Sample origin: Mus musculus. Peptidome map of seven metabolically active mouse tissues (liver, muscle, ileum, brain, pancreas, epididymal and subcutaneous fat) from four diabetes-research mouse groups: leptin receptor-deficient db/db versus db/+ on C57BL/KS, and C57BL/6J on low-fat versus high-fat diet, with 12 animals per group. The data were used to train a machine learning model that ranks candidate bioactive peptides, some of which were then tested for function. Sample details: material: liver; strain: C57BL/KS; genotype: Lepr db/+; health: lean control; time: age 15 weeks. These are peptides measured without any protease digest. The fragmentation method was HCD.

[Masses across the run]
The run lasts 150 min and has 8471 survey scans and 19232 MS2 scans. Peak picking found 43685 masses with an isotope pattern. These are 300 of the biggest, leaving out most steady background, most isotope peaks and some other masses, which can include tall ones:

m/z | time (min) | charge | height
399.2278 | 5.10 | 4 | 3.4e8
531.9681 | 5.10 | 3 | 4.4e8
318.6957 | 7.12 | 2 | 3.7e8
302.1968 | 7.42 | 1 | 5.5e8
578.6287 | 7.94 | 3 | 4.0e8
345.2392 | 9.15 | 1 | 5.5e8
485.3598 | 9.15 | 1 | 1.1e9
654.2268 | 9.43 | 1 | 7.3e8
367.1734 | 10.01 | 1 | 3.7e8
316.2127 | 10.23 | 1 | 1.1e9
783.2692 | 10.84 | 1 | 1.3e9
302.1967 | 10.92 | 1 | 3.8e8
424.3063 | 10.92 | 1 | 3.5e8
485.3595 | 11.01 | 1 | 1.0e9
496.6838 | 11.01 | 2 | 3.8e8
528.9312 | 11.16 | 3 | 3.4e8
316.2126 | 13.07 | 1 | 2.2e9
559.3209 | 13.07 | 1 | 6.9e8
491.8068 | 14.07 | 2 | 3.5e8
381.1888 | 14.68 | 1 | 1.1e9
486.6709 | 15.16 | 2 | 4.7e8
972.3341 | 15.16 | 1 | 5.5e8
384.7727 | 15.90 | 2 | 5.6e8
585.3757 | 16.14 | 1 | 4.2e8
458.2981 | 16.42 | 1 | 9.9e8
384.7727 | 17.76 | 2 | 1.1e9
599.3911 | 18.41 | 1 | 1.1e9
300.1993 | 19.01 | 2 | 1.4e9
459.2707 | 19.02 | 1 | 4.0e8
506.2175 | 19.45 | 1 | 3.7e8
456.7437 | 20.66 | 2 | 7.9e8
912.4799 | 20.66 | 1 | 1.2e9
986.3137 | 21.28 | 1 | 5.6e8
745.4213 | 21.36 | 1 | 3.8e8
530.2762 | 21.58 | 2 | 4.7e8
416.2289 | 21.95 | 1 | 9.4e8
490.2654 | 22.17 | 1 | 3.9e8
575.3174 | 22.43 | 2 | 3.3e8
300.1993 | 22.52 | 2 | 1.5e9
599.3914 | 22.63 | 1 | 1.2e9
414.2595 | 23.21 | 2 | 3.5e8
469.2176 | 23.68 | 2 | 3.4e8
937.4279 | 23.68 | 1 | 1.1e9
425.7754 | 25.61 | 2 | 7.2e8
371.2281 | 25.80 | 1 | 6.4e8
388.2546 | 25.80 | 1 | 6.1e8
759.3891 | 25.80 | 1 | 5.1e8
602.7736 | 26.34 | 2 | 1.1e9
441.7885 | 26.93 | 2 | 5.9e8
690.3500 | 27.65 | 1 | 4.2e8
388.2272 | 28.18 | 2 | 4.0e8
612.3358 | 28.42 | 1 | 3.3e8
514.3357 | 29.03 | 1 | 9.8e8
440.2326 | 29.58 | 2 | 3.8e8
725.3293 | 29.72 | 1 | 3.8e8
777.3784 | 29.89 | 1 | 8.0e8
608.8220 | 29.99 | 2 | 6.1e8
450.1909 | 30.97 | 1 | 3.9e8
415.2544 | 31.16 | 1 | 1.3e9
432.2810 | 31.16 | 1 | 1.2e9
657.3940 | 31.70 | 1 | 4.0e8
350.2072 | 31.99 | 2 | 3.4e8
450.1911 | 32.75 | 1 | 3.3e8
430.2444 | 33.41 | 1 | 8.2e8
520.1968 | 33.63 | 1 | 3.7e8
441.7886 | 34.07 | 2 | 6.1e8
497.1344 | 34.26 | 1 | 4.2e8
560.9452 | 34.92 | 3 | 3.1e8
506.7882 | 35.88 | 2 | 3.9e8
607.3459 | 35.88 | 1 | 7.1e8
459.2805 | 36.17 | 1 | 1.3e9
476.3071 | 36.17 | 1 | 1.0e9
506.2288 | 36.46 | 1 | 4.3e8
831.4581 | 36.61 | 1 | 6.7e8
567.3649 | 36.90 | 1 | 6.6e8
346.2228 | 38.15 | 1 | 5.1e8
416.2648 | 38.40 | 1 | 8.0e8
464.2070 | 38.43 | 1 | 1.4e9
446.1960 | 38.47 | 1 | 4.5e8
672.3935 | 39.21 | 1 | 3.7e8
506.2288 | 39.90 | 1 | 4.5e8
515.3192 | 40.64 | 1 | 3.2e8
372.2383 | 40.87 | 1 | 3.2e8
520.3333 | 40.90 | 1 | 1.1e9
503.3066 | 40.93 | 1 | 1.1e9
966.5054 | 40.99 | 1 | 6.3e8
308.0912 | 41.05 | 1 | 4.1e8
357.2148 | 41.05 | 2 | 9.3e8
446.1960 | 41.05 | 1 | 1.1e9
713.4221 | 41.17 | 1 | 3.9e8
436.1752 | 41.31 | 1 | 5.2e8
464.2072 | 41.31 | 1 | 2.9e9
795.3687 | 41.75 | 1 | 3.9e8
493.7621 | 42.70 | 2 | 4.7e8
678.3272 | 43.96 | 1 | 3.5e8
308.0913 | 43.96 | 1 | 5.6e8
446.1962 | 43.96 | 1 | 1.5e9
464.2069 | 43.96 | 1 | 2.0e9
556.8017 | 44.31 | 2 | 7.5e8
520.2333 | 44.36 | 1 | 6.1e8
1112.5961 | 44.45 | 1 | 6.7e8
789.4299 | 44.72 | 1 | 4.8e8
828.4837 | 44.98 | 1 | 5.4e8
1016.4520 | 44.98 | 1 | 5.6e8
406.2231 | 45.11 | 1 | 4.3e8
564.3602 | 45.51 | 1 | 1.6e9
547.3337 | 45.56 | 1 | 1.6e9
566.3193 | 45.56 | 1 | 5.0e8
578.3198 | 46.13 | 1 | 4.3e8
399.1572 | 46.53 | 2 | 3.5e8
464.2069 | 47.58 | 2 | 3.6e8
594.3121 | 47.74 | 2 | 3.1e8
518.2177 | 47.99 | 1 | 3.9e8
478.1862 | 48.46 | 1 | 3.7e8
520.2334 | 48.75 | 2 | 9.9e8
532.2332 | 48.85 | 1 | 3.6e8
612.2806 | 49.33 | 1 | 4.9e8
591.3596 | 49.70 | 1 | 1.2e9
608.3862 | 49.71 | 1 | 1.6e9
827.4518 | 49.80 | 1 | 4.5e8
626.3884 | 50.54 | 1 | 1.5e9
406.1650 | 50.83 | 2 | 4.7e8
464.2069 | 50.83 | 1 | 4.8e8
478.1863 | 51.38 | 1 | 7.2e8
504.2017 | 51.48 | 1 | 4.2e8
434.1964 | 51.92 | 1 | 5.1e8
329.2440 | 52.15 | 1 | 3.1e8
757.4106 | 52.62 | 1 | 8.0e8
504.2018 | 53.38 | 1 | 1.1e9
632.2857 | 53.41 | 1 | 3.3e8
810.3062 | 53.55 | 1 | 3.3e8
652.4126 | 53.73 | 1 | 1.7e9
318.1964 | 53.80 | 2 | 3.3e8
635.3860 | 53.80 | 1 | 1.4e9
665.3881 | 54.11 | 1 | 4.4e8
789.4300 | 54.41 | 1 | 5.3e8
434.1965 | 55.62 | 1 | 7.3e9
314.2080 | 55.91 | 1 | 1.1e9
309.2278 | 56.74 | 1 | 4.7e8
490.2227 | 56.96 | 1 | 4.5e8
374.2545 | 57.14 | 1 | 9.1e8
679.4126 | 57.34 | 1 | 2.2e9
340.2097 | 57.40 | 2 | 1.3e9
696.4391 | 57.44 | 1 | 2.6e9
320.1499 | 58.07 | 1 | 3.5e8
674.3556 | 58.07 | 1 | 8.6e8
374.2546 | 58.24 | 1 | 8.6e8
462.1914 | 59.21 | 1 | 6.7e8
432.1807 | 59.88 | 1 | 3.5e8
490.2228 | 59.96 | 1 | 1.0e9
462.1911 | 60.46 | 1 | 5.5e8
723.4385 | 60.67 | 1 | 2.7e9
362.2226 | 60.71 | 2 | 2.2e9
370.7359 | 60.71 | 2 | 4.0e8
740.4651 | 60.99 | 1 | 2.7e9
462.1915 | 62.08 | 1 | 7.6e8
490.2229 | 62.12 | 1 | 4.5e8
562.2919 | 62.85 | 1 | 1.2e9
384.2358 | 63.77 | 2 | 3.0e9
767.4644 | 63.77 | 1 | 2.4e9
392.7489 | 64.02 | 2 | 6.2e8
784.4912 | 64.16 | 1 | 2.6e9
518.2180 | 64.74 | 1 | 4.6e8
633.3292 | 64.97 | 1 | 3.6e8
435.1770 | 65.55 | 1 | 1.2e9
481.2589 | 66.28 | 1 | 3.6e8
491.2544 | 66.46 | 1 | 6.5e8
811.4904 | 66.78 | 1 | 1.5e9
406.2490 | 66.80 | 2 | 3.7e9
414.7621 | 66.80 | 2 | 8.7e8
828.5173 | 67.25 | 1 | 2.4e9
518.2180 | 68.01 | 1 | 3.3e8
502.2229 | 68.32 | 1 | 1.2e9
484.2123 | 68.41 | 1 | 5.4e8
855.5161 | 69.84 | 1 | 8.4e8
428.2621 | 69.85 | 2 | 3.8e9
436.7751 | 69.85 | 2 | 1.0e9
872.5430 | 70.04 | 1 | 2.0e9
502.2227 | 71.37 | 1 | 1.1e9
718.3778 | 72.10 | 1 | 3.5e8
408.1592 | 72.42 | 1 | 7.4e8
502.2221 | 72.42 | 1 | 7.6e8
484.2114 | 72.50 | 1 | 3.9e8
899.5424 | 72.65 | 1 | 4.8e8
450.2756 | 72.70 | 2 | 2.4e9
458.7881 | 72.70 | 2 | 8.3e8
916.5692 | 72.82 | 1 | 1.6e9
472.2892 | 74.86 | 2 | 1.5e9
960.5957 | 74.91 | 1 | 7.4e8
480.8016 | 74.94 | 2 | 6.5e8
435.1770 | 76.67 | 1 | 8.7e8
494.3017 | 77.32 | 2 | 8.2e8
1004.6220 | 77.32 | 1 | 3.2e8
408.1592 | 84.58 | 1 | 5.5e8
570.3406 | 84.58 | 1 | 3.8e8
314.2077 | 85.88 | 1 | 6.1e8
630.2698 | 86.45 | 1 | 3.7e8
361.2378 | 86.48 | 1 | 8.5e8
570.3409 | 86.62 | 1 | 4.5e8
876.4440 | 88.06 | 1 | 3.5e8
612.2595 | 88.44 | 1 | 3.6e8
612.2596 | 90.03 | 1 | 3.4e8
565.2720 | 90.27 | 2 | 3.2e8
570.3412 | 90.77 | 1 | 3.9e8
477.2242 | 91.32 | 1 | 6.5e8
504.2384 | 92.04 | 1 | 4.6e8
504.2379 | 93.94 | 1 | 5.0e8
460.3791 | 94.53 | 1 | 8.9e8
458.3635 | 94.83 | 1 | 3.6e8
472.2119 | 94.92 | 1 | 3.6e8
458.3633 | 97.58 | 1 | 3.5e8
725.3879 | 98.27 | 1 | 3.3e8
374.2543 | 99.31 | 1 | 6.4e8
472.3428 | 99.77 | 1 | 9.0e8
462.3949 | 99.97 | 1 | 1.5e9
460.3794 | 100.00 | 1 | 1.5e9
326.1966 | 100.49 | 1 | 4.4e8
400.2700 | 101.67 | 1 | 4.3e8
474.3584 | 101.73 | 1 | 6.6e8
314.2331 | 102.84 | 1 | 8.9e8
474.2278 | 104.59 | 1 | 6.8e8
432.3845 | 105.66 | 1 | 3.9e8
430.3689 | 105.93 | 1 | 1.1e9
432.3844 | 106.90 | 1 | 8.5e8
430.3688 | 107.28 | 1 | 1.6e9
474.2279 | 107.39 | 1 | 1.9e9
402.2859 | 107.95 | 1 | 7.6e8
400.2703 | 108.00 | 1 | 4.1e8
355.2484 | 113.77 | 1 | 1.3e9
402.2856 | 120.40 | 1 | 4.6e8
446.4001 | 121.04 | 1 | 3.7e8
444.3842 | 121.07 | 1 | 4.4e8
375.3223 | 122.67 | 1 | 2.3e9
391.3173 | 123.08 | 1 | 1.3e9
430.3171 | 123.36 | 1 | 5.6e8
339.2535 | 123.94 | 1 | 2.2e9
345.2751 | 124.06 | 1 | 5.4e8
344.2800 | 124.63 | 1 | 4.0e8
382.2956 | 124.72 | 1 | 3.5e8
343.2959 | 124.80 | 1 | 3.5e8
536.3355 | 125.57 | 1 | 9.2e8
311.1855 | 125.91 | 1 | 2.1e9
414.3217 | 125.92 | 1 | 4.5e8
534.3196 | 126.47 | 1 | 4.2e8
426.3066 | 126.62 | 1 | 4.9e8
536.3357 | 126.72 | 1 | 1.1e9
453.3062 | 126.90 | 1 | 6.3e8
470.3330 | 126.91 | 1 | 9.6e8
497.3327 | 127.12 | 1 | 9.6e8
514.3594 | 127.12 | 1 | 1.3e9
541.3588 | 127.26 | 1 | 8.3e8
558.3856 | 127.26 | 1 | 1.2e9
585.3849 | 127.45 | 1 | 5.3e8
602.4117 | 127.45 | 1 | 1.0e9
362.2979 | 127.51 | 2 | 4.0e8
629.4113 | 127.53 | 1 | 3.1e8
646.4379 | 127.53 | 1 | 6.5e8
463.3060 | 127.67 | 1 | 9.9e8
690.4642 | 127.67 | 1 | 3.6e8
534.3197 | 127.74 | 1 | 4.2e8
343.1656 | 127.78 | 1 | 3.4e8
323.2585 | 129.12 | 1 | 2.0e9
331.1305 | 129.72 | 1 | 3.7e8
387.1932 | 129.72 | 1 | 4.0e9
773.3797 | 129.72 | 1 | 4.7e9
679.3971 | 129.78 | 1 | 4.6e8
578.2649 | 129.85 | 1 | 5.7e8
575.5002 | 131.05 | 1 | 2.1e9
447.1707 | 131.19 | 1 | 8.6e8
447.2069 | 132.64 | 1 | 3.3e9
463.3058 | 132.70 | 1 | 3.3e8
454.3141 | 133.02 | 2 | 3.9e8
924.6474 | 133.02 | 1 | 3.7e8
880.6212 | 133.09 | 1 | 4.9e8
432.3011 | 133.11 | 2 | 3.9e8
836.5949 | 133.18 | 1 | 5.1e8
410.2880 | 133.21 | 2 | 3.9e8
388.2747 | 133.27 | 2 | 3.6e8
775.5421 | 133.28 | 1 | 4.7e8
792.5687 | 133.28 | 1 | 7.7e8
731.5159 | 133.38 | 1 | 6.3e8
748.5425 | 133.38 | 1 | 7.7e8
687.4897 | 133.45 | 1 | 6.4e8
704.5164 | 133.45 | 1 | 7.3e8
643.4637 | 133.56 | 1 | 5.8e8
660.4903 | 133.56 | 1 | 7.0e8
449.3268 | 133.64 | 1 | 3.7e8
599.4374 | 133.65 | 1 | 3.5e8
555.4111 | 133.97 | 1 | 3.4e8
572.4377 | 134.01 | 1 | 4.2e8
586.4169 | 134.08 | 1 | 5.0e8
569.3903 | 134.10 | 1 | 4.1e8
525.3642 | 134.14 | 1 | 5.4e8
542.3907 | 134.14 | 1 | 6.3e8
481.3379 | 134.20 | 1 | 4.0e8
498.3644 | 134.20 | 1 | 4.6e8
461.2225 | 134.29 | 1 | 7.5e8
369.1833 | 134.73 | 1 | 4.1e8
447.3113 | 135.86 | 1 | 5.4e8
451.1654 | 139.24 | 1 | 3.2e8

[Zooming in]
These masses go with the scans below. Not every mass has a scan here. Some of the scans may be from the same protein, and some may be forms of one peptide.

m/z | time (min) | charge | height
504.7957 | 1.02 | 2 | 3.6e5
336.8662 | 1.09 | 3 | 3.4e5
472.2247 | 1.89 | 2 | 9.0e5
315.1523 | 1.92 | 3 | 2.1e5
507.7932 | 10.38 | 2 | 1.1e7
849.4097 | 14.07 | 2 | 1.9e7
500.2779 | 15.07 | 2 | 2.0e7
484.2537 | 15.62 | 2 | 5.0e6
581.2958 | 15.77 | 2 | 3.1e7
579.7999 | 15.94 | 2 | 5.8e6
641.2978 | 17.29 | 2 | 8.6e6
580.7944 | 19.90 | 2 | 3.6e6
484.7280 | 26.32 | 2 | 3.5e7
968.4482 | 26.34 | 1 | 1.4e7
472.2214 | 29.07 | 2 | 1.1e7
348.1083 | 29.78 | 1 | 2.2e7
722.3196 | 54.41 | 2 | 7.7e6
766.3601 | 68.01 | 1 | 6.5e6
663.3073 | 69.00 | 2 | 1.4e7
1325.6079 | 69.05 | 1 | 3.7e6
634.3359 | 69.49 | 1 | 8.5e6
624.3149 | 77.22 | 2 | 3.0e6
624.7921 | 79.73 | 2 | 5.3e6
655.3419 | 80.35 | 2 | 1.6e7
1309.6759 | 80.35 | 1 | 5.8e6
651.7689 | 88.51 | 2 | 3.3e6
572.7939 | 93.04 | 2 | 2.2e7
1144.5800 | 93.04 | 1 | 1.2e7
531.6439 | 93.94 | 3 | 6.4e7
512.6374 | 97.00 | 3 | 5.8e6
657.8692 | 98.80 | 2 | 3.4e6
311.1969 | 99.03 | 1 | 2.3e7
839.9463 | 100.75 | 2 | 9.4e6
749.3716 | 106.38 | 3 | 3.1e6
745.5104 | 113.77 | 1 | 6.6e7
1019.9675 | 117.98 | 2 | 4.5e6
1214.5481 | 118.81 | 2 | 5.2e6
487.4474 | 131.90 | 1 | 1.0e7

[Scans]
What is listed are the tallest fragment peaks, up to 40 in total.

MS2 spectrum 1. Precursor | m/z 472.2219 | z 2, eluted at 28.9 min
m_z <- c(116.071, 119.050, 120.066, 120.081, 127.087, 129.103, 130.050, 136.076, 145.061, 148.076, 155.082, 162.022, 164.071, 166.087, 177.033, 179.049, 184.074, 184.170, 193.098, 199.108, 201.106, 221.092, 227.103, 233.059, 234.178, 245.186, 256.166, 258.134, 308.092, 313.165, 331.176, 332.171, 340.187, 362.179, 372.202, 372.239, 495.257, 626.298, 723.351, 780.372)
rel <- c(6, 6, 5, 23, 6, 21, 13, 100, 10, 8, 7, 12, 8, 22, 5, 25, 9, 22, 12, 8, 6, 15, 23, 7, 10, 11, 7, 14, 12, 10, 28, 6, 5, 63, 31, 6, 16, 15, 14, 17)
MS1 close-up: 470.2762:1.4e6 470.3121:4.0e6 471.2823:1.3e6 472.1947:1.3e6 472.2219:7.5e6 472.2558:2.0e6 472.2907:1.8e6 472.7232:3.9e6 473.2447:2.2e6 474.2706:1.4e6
Best match: YGPMKGGSF [very high, 99%]
From: Heterogeneous nuclear ribonucleoprotein A3 (Gm6793, B2RXM2)
Labelled peaks:
mz,ion
136.076,immonium Y
362.179,y7(2+)
120.081,immonium F
166.087,y1
780.372,y8
495.257,y5
626.298,y6
221.092,b2
723.351,y7
193.098,a2
145.061,int(GS)
148.076,y1-H2O
155.082,int(GP)
127.087,int(GP-CO)

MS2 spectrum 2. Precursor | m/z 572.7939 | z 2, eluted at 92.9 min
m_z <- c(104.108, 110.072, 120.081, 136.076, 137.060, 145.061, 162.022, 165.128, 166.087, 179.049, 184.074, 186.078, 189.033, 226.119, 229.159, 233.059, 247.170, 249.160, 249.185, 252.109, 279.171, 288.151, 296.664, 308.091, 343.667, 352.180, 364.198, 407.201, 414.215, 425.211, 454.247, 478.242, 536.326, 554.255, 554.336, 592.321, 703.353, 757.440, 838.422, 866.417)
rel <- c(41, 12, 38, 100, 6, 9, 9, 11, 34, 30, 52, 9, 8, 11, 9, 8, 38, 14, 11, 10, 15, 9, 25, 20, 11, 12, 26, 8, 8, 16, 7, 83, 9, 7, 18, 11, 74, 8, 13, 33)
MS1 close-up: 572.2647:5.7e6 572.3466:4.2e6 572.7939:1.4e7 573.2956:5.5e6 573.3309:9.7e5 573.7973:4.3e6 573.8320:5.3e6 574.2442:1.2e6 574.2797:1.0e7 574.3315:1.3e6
Best match: (+42.01)-ALHNPQYIF [very high, 99%]
From: Ubiquitin carboxyl-terminal hydrolase 10 (Usp10, P52479)
Labelled peaks:
mz,ion
136.076,immonium Y
478.242,b4
703.353,b6
120.081,immonium F
166.087,y1
866.417,b7
364.198,b3
279.171,y2
838.422,a7
110.072,immonium H
352.180,b6(2+)
343.667,b6-NH3(2+)
226.119,int(PQ)
252.109,int(HN)
288.151,b5(2+)

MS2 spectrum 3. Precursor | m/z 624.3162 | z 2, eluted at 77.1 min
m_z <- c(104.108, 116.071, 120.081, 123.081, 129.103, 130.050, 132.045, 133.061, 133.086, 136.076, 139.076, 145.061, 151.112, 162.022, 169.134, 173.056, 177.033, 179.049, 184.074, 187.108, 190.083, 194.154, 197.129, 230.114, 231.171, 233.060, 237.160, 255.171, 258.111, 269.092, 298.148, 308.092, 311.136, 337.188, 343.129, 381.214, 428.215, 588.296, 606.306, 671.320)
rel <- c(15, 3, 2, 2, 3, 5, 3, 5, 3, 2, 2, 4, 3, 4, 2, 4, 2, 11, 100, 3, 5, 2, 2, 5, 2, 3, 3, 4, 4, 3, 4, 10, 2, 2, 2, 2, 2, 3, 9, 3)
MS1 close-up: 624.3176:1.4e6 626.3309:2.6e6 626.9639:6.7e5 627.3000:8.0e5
Best match: TQNPMVTGTSVL [high, 90%]
From: Proteasome subunit beta type-4 (Psmb4, P99026)
Labelled peaks:
mz,ion
230.114,b2
671.320,b6
231.171,y2

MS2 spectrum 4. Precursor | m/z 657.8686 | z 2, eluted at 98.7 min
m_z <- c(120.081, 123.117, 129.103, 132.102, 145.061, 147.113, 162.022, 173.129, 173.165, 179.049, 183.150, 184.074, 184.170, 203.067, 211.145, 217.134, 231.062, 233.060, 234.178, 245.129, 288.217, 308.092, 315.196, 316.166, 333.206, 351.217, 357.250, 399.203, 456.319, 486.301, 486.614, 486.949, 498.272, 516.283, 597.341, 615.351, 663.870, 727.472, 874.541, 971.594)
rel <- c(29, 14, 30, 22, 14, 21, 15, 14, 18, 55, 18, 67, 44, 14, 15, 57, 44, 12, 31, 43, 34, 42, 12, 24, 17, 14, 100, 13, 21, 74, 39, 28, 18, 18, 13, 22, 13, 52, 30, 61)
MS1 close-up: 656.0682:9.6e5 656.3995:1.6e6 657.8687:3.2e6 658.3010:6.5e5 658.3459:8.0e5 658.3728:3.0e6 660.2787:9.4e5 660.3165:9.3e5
Best match: DDLPFATVVPLK [very high, 99%]
From: Beta-2-glycoprotein 1 (Apoh, Q01339)
Labelled peaks:
mz,ion
357.250,y3
486.301,y9(2+)
971.594,y9
727.472,y7
231.062,b2
874.541,y8
129.103,y1-H2O
120.081,immonium F
316.166,int(PFA)
615.351,int(PFATVV)
147.113,y1
456.319,y4
516.283,int(PFATV)
203.067,a2

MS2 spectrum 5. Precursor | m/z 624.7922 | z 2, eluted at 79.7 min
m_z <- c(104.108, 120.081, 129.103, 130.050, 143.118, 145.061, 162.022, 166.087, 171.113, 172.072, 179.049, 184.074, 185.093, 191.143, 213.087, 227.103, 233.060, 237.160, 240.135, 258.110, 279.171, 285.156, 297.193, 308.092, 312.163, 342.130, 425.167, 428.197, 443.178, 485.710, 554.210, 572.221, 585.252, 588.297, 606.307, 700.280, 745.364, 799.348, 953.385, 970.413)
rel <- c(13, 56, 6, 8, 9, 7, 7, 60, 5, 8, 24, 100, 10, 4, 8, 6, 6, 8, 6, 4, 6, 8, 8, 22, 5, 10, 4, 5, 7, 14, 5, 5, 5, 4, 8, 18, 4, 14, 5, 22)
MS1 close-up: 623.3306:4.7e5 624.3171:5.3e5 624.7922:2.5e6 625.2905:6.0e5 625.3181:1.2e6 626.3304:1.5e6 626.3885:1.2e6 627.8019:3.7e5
Best match: DPETEQVNGLF [very high, 99%]
From: C-1-tetrahydrofolate synthase, cytoplasmic (Mthfd1, Q922D8)
Labelled peaks:
mz,ion
166.087,y1
120.081,immonium F
970.413,b9
700.280,b6
799.348,b7
342.130,b3
185.093,a2
143.118,int(GL-CO)
213.087,b2
285.156,int(NGL)
172.072,int(NG)
443.178,b4
227.103,int(PE)
279.171,y2
585.252,int(PETEQ)
572.221,b5
554.210,b5-H2O
171.113,int(GL)
953.385,b9-NH3
425.167,b4-H2O
258.110,int(EQ)

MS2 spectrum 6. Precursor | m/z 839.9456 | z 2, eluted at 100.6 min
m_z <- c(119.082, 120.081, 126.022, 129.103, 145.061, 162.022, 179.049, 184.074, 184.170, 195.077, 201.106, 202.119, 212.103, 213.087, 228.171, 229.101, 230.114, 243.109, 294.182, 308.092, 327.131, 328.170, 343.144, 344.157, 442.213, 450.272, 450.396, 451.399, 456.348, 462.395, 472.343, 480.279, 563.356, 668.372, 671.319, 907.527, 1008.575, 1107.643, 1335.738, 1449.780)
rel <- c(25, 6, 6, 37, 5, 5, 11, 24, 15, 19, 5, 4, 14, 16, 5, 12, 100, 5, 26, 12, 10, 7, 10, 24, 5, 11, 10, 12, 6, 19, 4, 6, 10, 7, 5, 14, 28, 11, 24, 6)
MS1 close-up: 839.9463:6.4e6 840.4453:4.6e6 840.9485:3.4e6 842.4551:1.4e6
Best match: TQNPMVTGTSVLGVKF [very high, 99%]
From: Proteasome subunit beta type-4 (Psmb4, P99026)
Labelled peaks:
mz,ion
230.114,b2
1008.575,y10
294.182,y2
344.157,b3
1335.738,y13
213.087,b2-NH3
907.527,y9
212.103,b2-H2O
229.101,int(PM)
450.272,y4
1107.643,y11
327.131,b3-NH3
563.356,y5
343.144,int(NPM)
328.170,int(PMV)
668.372,y13(2+)
1449.780,y14
120.081,immonium F
201.106,int(PM-CO)
243.109,int(QN)
442.213,int(NPMV)
228.171,int(VK)
671.319,b6
202.119,a2

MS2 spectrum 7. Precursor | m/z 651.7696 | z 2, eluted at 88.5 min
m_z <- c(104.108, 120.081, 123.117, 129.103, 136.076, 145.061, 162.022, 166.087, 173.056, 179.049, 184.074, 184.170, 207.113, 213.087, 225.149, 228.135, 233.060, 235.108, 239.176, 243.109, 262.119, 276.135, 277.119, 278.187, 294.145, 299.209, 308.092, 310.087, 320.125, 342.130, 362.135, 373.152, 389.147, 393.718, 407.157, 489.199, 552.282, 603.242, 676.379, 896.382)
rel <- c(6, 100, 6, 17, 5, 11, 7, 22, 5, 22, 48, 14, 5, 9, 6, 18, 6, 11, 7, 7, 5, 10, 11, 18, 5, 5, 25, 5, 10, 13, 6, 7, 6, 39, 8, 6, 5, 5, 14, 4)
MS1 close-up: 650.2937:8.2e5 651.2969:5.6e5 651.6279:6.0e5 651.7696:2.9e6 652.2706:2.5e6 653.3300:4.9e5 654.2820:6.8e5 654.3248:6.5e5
Best match: GDFSPDEFNQF [very high, 99%]
From: Ubiquitin carboxyl-terminal hydrolase 10 (Usp10, P52479)
Labelled peaks:
mz,ion
120.081,immonium F
166.087,y1
342.130,int(PDE)
145.061,a2
277.119,y2-NH3
276.135,y2-H2O
320.125,b3
407.157,b4
489.199,int(PDEF)
389.147,b4-H2O
173.056,b2
603.242,int(PDEFN)
294.145,y2
896.382,y7

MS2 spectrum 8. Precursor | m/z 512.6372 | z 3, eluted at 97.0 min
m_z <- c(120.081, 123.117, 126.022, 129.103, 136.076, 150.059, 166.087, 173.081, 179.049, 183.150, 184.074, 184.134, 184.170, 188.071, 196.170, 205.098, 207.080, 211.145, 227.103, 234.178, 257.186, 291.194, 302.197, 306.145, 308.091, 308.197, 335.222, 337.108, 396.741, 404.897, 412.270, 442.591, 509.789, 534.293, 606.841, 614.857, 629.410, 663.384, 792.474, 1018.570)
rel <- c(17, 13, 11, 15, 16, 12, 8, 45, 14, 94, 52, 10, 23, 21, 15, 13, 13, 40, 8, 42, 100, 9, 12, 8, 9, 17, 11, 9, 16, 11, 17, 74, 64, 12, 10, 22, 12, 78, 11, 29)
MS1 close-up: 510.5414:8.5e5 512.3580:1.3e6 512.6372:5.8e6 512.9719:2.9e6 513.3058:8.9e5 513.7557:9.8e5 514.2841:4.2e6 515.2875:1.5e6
Best match: PLPPLPEYGGKVRL [high, 90%]
From: ATP synthase peripheral stalk subunit b, mitochondrial (Atp5pb, Q9CQQ7)
Labelled peaks:
mz,ion
183.150,a2
663.384,y12(2+)
442.591,y12(3+)
509.789,y9(2+)
211.145,b2
1018.570,y9
614.857,y11(2+)
308.197,b3
396.741,y7(2+)
136.076,immonium Y
534.293,int(PPLPE)
629.410,y6
792.474,y7

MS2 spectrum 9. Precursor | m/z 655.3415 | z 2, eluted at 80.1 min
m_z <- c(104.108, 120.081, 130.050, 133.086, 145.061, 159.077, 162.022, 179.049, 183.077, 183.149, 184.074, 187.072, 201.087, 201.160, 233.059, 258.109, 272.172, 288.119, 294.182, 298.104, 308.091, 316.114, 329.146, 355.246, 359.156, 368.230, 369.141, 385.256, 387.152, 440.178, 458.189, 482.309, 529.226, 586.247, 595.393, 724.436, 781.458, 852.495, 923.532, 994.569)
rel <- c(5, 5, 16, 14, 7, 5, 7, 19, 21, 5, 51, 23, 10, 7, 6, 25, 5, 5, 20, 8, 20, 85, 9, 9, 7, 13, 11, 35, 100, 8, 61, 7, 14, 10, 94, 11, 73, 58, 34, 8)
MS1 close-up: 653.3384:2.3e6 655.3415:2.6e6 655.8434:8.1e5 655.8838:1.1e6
Best match: (+42.01)-SADAAAGEPLPRL [very high, 99%]
From: Na(+)/H(+) exchange regulatory cofactor NHE-RF1 (Nherf1, P70441)
Labelled peaks:
mz,ion
387.152,b4
595.393,y5
316.114,b3
781.458,y7
458.189,b5
852.495,y8
385.256,y3
923.532,y9
258.109,int(ADA)
187.072,int(AD)
183.077,b2-H2O
130.050,b1
529.226,b6
368.230,y3-NH3
369.141,b4-H2O
724.436,y6
201.087,b2
586.247,b7
329.146,int(ADAA)
994.569,y10
298.104,b3-H2O
440.178,b5-H2O
359.156,a4
159.077,int(AD-CO)
288.119,a3

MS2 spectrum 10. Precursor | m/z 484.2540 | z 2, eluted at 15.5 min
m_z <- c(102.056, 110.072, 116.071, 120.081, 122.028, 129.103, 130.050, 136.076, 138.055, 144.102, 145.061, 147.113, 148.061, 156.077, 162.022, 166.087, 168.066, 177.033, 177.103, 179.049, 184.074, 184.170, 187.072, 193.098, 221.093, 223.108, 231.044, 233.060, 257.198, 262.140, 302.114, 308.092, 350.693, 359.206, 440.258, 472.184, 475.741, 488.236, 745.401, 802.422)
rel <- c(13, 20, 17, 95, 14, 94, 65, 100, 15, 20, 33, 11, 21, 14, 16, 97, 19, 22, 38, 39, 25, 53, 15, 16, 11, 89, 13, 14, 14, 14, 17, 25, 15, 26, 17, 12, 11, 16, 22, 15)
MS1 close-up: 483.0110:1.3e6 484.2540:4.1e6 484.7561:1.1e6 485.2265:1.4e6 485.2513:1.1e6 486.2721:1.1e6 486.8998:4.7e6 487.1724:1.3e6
Best match: KKGPNGYGF [high, 90%]
From: Na(+)/H(+) exchange regulatory cofactor NHE-RF1 (Nherf1, P70441)
Labelled peaks:
mz,ion
136.076,immonium Y
166.087,y1
120.081,immonium F
223.108,y2
745.401,b7
802.422,b8
257.198,b2
475.741,prec-NH3(2+)

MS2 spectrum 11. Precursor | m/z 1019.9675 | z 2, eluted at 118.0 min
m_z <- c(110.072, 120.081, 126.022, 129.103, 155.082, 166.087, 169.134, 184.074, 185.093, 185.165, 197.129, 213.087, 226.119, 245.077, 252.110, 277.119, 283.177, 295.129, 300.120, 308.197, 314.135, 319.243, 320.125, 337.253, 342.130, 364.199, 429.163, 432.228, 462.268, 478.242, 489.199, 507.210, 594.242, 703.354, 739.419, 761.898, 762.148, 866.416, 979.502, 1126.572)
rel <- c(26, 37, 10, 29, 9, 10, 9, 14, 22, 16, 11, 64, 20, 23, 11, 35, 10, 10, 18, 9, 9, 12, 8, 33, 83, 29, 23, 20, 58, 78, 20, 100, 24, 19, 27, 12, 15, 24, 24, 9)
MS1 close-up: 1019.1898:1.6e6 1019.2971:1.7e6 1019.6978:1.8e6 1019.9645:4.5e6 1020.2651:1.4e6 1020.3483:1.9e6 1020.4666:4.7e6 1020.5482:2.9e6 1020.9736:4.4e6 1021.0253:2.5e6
Relative to scan 2, this peptide measures about 894.35 Da heavier. Shared peaks include scan 2's b3, b4, b6, b7 and y1.
Best match: (+42.01)-ALHNPQYIFGDFSPDEF [very high, 99%]
From: Ubiquitin carboxyl-terminal hydrolase 10 (Usp10, P52479)
Labelled peaks:
mz,ion
507.210,y4
342.130,int(PDE)
478.242,b4
213.087,int(PD)
120.081,immonium F
277.119,y2-H2O
364.199,b3
110.072,immonium H
866.416,b7
979.502,b8
594.242,y5
245.077,int(DE)
429.163,int(SPDE)
185.093,int(SP)
489.199,y4-H2O
226.119,int(PQ)
703.354,b6
300.120,int(SPD)
252.110,int(HN)
295.129,y2
166.087,y1
1126.572,b9
320.125,int(FGD)

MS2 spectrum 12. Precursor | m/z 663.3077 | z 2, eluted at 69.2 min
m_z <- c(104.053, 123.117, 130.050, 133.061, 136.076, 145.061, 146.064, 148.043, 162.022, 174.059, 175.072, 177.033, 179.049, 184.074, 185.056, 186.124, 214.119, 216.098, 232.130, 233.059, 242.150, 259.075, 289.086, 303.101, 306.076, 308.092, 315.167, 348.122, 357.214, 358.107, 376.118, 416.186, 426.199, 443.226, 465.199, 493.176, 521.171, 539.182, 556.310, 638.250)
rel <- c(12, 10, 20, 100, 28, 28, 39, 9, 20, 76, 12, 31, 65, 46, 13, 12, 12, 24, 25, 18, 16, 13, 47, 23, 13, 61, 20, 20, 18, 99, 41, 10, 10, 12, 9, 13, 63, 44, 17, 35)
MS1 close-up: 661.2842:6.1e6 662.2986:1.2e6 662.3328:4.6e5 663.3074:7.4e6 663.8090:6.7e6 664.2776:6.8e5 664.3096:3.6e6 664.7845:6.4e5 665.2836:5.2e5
Best match: (+42.01)-MDSYVIQTNVN [very high, 99%]
From: Tyrosine aminotransferase (Tat, Q8QZR1)
Labelled peaks:
mz,ion
133.061,y1
358.107,b3-H2O
174.059,b1
521.171,b4-H2O
289.086,b2
539.182,b4
376.118,b3
146.064,a1
638.250,b5
136.076,immonium Y
232.130,y2
216.098,int(TN)
348.122,a3
315.167,int(TNV)
242.150,int(IQ)
104.053,immonium M
443.226,int(QTNV)
214.119,y2-H2O
465.199,int(DSYV)

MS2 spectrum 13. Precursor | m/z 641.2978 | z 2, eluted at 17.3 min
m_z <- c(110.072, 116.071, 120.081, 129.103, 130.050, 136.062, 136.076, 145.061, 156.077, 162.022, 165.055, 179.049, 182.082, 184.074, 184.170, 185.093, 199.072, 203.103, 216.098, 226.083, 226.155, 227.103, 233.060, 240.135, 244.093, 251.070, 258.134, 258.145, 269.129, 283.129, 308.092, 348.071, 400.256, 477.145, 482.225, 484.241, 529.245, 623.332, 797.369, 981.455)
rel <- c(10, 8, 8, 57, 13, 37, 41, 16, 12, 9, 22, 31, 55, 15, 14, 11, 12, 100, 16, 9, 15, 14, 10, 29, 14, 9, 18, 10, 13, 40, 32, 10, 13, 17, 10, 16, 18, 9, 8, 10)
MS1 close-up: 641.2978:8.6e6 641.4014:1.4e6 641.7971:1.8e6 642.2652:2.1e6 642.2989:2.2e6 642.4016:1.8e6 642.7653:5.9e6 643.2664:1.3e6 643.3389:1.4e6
Best match: KEPEPTDTTTY [very high, 99%]
From: NADH dehydrogenase [ubiquinone] flavoprotein 3, mitochondrial (Ndufv3, Q8BK30)
Labelled peaks:
mz,ion
182.082,y1
136.076,immonium Y
283.129,y2
240.135,b2-H2O
484.241,b4
981.455,b9-H2O
258.145,b2
797.369,b7

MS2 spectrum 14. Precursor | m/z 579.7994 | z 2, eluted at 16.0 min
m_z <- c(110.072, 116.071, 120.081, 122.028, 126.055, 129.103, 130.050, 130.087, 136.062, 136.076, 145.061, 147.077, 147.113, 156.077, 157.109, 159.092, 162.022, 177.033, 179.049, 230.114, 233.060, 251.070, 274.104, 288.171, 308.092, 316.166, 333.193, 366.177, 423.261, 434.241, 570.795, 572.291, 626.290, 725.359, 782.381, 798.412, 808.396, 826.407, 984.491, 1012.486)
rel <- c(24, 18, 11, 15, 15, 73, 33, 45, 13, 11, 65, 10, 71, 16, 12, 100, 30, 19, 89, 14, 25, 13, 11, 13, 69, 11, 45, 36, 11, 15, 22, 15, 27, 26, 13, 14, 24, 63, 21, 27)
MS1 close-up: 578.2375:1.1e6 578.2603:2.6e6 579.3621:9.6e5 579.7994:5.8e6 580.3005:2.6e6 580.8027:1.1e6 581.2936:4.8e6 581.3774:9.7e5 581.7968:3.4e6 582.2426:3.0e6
Best match: RPNEEVTWK [very high, 99%]
From: NADH dehydrogenase [ubiquinone] 1 beta subcomplex subunit 1 (Ndufb1, P0DN34)
Labelled peaks:
mz,ion
159.092,immonium W
129.103,y1-H2O
147.113,y1
826.407,b7
333.193,y2
130.087,y1-NH3
626.290,b5
1012.486,b8
725.359,b6
808.396,b7-H2O
570.795,prec-H2O(2+)
984.491,a8
434.241,y3
798.412,a7
316.166,y2-NH3

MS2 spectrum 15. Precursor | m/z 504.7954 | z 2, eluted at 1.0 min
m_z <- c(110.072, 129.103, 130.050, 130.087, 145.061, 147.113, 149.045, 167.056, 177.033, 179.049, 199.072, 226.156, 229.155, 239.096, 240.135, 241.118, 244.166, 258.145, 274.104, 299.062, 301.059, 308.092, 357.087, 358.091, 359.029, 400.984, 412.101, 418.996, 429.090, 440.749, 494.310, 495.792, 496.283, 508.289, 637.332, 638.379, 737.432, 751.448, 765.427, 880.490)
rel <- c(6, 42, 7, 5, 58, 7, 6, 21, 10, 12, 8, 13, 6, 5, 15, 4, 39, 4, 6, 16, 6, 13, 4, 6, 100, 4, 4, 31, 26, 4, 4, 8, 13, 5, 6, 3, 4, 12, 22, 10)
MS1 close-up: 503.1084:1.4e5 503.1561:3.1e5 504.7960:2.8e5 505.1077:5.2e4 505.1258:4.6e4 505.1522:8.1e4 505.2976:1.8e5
Best match: KEKELHPK [high, 95%]
From: NADH dehydrogenase [ubiquinone] flavoprotein 3, mitochondrial (Ndufv3, Q8BK30)
Labelled peaks:
mz,ion
129.103,y1-H2O
244.166,y2
765.427,b6
240.135,b2-H2O
496.283,prec-NH3(2+)
226.156,y2-H2O
751.448,y6
880.490,y7
495.792,prec-H2O(2+)
147.113,y1
110.072,immonium H
508.289,int(KELH)
130.087,y1-NH3
258.145,b2
241.118,b2-NH3
737.432,a6
494.310,y4
440.749,y7(2+)

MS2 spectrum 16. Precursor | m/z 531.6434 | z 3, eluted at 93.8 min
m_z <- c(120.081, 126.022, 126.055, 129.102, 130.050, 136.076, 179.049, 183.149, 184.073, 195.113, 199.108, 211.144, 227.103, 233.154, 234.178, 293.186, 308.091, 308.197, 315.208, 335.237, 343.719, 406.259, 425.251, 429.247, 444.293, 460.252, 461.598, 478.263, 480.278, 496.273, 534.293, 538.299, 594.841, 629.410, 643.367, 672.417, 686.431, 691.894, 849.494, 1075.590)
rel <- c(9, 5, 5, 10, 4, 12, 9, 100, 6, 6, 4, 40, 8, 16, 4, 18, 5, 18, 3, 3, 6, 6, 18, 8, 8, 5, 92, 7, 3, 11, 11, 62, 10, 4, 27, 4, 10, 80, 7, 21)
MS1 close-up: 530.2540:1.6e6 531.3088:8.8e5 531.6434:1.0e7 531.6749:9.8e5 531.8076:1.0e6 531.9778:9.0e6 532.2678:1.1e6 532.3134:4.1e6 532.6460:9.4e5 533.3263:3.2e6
Against scan 8, this peptide measures about 57.02 Da heavier. Recurring here: scan 8's b2 and b3. Shifted by that mass, divided by the ion's charge: scan 8's y6 to 686.431 (y7 here), y7 to 849.494 (y8 here), y7(2+) to 425.251 (y8(2+) here), y9 to 1075.590 (y10 here), y9(2+) to 538.299 (y10(2+) here).
Best match: PLPPLPEYGGKVRLG [very high, 99%]
From: ATP synthase peripheral stalk subunit b, mitochondrial (Atp5pb, Q9CQQ7)
Labelled peaks:
mz,ion
183.149,a2
461.598,y13(3+)
691.894,y13(2+)
538.299,y10(2+)
211.144,b2
643.367,y12(2+)
1075.590,y10
425.251,y8(2+)
308.197,b3
136.076,immonium Y
534.293,int(PPLPE)
686.431,y7
594.841,y11(2+)
444.293,y4
429.247,y12(3+)
227.103,int(PE)
849.494,y8
343.719,y7(2+)
195.113,int(PP)
199.108,int(PE-CO)
629.410,y6
315.208,y6(2+)

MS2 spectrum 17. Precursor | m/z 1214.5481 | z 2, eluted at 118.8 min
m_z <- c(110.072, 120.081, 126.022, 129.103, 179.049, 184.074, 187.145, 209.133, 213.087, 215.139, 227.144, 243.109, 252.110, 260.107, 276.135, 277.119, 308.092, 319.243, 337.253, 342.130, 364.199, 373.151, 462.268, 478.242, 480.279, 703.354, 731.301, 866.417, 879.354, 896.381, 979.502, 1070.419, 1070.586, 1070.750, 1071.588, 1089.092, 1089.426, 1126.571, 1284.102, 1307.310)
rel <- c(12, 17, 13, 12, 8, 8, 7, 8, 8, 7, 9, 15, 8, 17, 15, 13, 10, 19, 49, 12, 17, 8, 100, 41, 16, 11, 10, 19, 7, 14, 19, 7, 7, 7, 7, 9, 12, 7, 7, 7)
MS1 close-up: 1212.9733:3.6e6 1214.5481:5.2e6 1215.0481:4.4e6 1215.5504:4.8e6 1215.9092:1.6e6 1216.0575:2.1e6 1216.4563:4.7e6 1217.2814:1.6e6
Against scan 11, this peptide measures about 389.16 Da heavier. Recurring here: scan 11's b3, b4, b6, b7, b8 and b9. Shifted by that mass: that scan's y4 to 896.381 (y7 here).
Best match: (+42.01)-ALHNPQYIFGDFSPDEFNQF [high, 90%]
From: Ubiquitin carboxyl-terminal hydrolase 10 (Usp10, P52479)
Labelled peaks:
mz,ion
478.242,b4
979.502,b8
866.417,b7
364.199,b3
120.081,immonium F
276.135,y2-H2O
896.381,y7
277.119,y2-NH3
342.130,int(PDE)
110.072,immonium H
703.354,b6
731.301,int(PDEFNQ)
1126.571,b9
879.354,y7-NH3

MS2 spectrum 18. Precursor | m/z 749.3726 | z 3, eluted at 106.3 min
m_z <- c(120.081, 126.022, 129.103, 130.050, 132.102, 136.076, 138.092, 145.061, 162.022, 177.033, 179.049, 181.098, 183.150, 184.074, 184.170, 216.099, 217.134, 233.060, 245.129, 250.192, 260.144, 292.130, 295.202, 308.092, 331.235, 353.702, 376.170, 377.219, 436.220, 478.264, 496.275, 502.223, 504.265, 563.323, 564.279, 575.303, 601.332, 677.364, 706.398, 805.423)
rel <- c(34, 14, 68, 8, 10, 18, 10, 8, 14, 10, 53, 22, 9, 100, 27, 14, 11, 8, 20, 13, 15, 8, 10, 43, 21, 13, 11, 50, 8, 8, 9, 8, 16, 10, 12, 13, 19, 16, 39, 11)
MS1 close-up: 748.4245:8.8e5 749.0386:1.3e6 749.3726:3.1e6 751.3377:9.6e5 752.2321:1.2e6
Best match: none found

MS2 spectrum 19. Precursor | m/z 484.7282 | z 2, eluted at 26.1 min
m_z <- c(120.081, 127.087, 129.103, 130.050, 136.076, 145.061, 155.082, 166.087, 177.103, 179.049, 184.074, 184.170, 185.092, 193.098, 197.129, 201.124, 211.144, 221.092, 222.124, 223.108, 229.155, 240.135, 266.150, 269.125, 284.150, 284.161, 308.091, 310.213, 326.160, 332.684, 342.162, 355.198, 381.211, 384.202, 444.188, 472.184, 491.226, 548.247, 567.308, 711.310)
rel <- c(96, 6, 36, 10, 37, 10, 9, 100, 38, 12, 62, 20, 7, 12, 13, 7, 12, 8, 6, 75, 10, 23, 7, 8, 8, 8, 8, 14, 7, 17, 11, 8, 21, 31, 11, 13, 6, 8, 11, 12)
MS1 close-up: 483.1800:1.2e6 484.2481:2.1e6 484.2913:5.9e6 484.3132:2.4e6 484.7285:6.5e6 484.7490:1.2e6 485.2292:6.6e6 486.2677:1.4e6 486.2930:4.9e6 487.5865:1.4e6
Best match: EKGPNGYGF [high, 90%]
From: Na(+)/H(+) exchange regulatory cofactor NHE-RF1 (Nherf1, P70441)
Labelled peaks:
mz,ion
166.087,y1
120.081,immonium F
223.108,y2
136.076,immonium Y
240.135,b2-H2O
193.098,int(GY-CO)
711.310,y7
155.082,int(GP)
221.092,int(GY)
269.125,int(GPN)
127.087,int(GP-CO)

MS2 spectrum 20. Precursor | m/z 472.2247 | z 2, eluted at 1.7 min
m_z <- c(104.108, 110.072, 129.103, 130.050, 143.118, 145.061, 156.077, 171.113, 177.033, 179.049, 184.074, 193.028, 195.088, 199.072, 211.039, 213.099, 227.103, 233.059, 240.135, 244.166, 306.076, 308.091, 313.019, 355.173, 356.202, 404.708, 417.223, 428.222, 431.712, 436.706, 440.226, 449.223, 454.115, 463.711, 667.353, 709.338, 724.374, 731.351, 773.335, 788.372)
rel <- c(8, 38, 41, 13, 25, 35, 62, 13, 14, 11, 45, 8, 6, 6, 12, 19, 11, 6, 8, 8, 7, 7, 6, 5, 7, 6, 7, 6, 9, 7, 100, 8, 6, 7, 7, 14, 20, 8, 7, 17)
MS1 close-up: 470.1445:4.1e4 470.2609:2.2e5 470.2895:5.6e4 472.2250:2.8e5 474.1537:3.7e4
Best match: AVM(+15.99)REQGH [very high, 98%]
From: Cytochrome P450 2D11 (Cyp2d11, P24457) (or a close relative)
Labelled peaks:
mz,ion
440.226,prec-CH4SO(2+)
156.077,y1
110.072,immonium H
143.118,a2
724.374,b7-CH4SO
213.099,y2
788.372,b7
709.338,y6-CH4SO
171.113,b2
731.351,b6
667.353,b6-CH4SO
773.335,y6
436.706,y7(2+)
463.711,prec-NH3(2+)
195.088,y2-H2O
404.708,y7-CH4SO(2+)

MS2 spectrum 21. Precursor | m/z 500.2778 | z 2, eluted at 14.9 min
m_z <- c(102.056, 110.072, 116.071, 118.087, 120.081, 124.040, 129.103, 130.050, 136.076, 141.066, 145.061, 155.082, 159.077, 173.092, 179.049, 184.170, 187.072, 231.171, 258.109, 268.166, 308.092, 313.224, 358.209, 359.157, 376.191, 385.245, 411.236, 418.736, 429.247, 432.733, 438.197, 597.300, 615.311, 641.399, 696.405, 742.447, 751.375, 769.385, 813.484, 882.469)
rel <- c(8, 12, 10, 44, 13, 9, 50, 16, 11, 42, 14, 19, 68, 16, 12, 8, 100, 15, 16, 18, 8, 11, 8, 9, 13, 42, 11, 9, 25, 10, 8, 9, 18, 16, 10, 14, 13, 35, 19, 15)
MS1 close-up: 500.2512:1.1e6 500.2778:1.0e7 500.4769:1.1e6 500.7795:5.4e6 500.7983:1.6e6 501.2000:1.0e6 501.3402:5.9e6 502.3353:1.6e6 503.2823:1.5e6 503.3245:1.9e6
Best match: TLGGASGAGPLV [moderate, 75%] / TLGGASGAPGLV [very low, 10%] / none of these [very low, 15%]
The peaks leave doubt about the order of one residue pair.
From: Spectrin beta chain (Sptbn4, Q8VIE5), if the peptide is right
Labelled peaks for the leading candidate:
mz,ion
118.087,y1
385.245,y4
769.385,b10
615.311,b8
268.166,int(GPL)
882.469,b11
231.171,y2
751.375,b10-H2O
597.300,b8-H2O

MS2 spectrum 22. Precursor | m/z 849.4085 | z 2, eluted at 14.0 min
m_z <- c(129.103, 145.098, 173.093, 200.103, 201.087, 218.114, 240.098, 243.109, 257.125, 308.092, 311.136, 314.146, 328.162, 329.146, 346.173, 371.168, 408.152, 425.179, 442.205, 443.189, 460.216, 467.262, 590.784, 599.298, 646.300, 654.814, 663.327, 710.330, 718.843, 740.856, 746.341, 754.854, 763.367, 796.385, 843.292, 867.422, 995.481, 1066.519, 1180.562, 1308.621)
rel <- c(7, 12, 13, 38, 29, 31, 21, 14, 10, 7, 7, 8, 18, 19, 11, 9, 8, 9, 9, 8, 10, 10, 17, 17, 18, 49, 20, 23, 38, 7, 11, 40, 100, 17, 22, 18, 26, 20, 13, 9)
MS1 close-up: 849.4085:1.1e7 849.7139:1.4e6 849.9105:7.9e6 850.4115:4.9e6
Best match: TAPPGSKEAEAQANQQA [high, 90%]
From: Adapter Sh3bgrl (Sh3bgrl, Q9JJU8)
Labelled peaks:
mz,ion
763.367,y15(2+)
754.854,y15-NH3(2+)
200.103,y2-H2O
218.114,y2
201.087,y2-NH3
329.146,y3-NH3
328.162,y3-H2O
173.093,b2
145.098,a2
346.173,y3
467.262,int(PPGSK)
460.216,y4
442.205,y4-H2O
371.168,int(NQQ)
314.146,int(QAN)
443.189,y4-NH3
740.856,b15(2+)

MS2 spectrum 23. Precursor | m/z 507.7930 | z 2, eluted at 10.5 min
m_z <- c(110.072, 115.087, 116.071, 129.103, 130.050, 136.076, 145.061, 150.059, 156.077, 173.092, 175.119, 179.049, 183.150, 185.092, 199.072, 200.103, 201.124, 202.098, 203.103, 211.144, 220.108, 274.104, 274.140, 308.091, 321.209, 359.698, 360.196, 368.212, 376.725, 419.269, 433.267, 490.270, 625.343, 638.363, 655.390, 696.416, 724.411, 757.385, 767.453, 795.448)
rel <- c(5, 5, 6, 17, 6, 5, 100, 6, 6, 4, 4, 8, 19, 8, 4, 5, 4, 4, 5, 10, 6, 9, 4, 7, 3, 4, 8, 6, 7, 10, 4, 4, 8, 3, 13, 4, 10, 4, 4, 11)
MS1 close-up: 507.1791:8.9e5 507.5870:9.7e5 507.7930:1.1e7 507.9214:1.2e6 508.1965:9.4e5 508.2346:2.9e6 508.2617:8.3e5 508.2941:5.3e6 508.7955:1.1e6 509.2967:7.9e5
Best match: KKAQAQPIM [high, 90%]
From: ATP synthase peripheral stalk subunit b, mitochondrial (Atp5pb, Q9CQQ7)
Labelled peaks:
mz,ion
655.390,b6
360.196,y3
376.725,b7(2+)
368.212,b7-NH3(2+)
150.059,y1
433.267,b8(2+)
638.363,b6-NH3

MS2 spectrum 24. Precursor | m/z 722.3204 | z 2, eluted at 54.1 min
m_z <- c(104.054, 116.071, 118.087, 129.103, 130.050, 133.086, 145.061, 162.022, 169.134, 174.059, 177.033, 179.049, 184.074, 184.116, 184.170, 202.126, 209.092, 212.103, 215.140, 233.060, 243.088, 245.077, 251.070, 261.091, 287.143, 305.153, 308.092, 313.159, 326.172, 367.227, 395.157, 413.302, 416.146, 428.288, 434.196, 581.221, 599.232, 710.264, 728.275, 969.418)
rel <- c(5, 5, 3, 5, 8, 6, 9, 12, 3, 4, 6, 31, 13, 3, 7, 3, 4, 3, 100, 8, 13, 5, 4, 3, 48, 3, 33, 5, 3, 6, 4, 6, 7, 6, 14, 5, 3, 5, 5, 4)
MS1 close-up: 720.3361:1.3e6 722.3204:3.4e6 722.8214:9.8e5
Best match: EPADGEELQMEPV [high, 90%]
From: Prenylated Rab acceptor protein 1 (Rabac1, Q9Z0S9)
Labelled peaks:
mz,ion
215.140,y2
710.264,b7-H2O
581.221,b6-H2O
728.275,b7
104.054,immonium M
969.418,b9
395.157,b4-H2O
209.092,b2-H2O
118.087,y1
326.172,y3-H2O
599.232,b6

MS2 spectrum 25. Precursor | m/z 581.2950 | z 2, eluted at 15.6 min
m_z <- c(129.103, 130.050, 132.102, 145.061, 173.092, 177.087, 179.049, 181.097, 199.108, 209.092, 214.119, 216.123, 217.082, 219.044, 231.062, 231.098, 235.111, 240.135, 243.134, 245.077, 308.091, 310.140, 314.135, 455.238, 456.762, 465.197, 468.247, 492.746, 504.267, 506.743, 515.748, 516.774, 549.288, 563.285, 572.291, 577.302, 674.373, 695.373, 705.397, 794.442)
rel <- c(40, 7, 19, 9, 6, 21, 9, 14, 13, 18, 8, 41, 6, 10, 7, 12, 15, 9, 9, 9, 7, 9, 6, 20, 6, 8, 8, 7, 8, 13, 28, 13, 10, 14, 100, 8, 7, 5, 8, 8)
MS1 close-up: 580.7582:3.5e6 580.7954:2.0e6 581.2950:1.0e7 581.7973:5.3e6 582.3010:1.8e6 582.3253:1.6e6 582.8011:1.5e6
Best match: EPTEKKVDCI [very high, 99%]
From: N(4)-(beta-N-acetylglucosaminyl)-L-asparaginase (Aga, Q64191)
Labelled peaks:
mz,ion
572.291,prec-H2O(2+)
515.748,b9(2+)
455.238,b8-H2O(2+)
132.102,y1
209.092,b2-H2O
235.111,y2
506.743,b9-H2O(2+)
516.774,y9(2+)
199.108,a2
231.098,int(TE)
219.044,int(DC)
310.140,b3-H2O
794.442,b7-H2O
468.247,y8(2+)
577.302,y5
705.397,y6
695.373,b6-H2O

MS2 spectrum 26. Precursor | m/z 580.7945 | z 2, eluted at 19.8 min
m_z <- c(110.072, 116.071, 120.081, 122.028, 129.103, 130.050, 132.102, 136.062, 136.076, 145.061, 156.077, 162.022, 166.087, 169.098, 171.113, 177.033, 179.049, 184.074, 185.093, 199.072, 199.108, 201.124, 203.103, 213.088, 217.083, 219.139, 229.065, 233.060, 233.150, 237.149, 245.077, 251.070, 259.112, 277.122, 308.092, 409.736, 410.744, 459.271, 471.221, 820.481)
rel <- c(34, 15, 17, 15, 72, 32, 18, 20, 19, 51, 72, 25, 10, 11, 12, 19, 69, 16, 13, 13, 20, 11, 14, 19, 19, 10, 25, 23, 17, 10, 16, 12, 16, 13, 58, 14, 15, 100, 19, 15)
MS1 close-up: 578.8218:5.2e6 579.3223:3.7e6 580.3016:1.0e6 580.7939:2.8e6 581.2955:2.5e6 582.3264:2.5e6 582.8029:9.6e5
Best match: KELADENQTL [low, 60%] / none of these [low, 40%]
From: NSFL1 cofactor p47 (Nsfl1c, Q9CZ44), if the peptide is right
Labelled peaks:
mz,ion
132.102,y1
233.150,y2

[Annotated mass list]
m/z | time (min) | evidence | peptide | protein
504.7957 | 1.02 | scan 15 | KEKELHPK | Ndufv3
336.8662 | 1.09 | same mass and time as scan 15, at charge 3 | KEKELHPK | Ndufv3
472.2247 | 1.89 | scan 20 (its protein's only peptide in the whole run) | AVM(+15.99)REQGH | Cyp2d11 (or a close relative) (rests on one peptide)
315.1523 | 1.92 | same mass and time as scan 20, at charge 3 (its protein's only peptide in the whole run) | AVM(+15.99)REQGH | Cyp2d11 (or a close relative) (rests on one peptide)
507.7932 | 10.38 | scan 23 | KKAQAQPIM | Atp5pb
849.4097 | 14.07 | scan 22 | TAPPGSKEAEAQANQQA | Sh3bgrl
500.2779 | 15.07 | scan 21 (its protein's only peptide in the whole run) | TLGGASGAGPLV (uncertain) | Sptbn4, if the peptide is right (rests on one peptide)
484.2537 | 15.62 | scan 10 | KKGPNGYGF | Nherf1
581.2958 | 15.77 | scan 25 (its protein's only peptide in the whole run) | EPTEKKVDCI | Aga (rests on one peptide)
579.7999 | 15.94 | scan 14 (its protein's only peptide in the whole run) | RPNEEVTWK | Ndufb1 (rests on one peptide)
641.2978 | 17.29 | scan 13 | KEPEPTDTTTY | Ndufv3
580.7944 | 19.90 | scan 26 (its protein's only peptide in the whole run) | KELADENQTL (uncertain) | Nsfl1c, if the peptide is right (rests on one peptide)
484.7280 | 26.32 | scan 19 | EKGPNGYGF | Nherf1
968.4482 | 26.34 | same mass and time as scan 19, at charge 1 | EKGPNGYGF | Nherf1
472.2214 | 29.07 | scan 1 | YGPMKGGSF | Heterogeneous nuclear ribonucleoprotein A3 (B2RXM2)
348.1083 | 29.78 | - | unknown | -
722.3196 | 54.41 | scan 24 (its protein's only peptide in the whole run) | EPADGEELQMEPV | Rabac1 (rests on one peptide)
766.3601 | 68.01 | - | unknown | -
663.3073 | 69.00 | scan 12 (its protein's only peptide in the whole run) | (+42.01)-MDSYVIQTNVN | Tat (rests on one peptide)
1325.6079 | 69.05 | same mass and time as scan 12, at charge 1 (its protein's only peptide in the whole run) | (+42.01)-MDSYVIQTNVN | Tat (rests on one peptide)
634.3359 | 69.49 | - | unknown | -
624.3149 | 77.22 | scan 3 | TQNPMVTGTSVL | Psmb4
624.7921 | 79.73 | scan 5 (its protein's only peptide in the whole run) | DPETEQVNGLF | Mthfd1 (rests on one peptide)
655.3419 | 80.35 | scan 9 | (+42.01)-SADAAAGEPLPRL | Nherf1
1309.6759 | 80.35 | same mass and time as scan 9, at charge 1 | (+42.01)-SADAAAGEPLPRL | Nherf1
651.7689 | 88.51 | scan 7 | GDFSPDEFNQF | Usp10
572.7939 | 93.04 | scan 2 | (+42.01)-ALHNPQYIF | Usp10
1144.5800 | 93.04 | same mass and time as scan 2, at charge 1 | (+42.01)-ALHNPQYIF | Usp10
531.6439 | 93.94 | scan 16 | PLPPLPEYGGKVRLG | Atp5pb
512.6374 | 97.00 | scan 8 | PLPPLPEYGGKVRL | Atp5pb
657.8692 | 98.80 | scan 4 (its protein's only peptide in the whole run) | DDLPFATVVPLK | Apoh (rests on one peptide)
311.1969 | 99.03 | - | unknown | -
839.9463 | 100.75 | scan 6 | TQNPMVTGTSVLGVKF | Psmb4
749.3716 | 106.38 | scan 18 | unknown | -
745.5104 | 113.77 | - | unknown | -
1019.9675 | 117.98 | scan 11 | (+42.01)-ALHNPQYIFGDFSPDEF | Usp10
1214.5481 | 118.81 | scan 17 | (+42.01)-ALHNPQYIFGDFSPDEFNQF | Usp10
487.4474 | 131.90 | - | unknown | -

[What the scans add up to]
- Scans 2, 7, 11 and 17: 4 peptides of Ubiquitin carboxyl-terminal hydrolase 10 (Usp10, P52479). These scans cover residues 2-21 of its 792 residues.
- Scans 3 and 6: 2 peptides of Proteasome subunit beta type-4 (Psmb4, P99026). These scans cover residues 46-61 of its 264 residues.
- Scans 8, 16 and 23: 3 peptides of ATP synthase peripheral stalk subunit b, mitochondrial (Atp5pb, Q9CQQ7). These scans cover residues 43-57 and 248-256 of its 256 residues.
- Scans 9, 10 and 19: 3 peptides of Na(+)/H(+) exchange regulatory cofactor NHE-RF1 (Nherf1, P70441). These scans cover residues 2-14, 18-26 and 153-161 of its 355 residues.
- Scans 13 and 15: 2 peptides of NADH dehydrogenase [ubiquinone] flavoprotein 3, mitochondrial (Ndufv3, Q8BK30). These scans cover residues 44-51 and 57-67 of its 104 residues.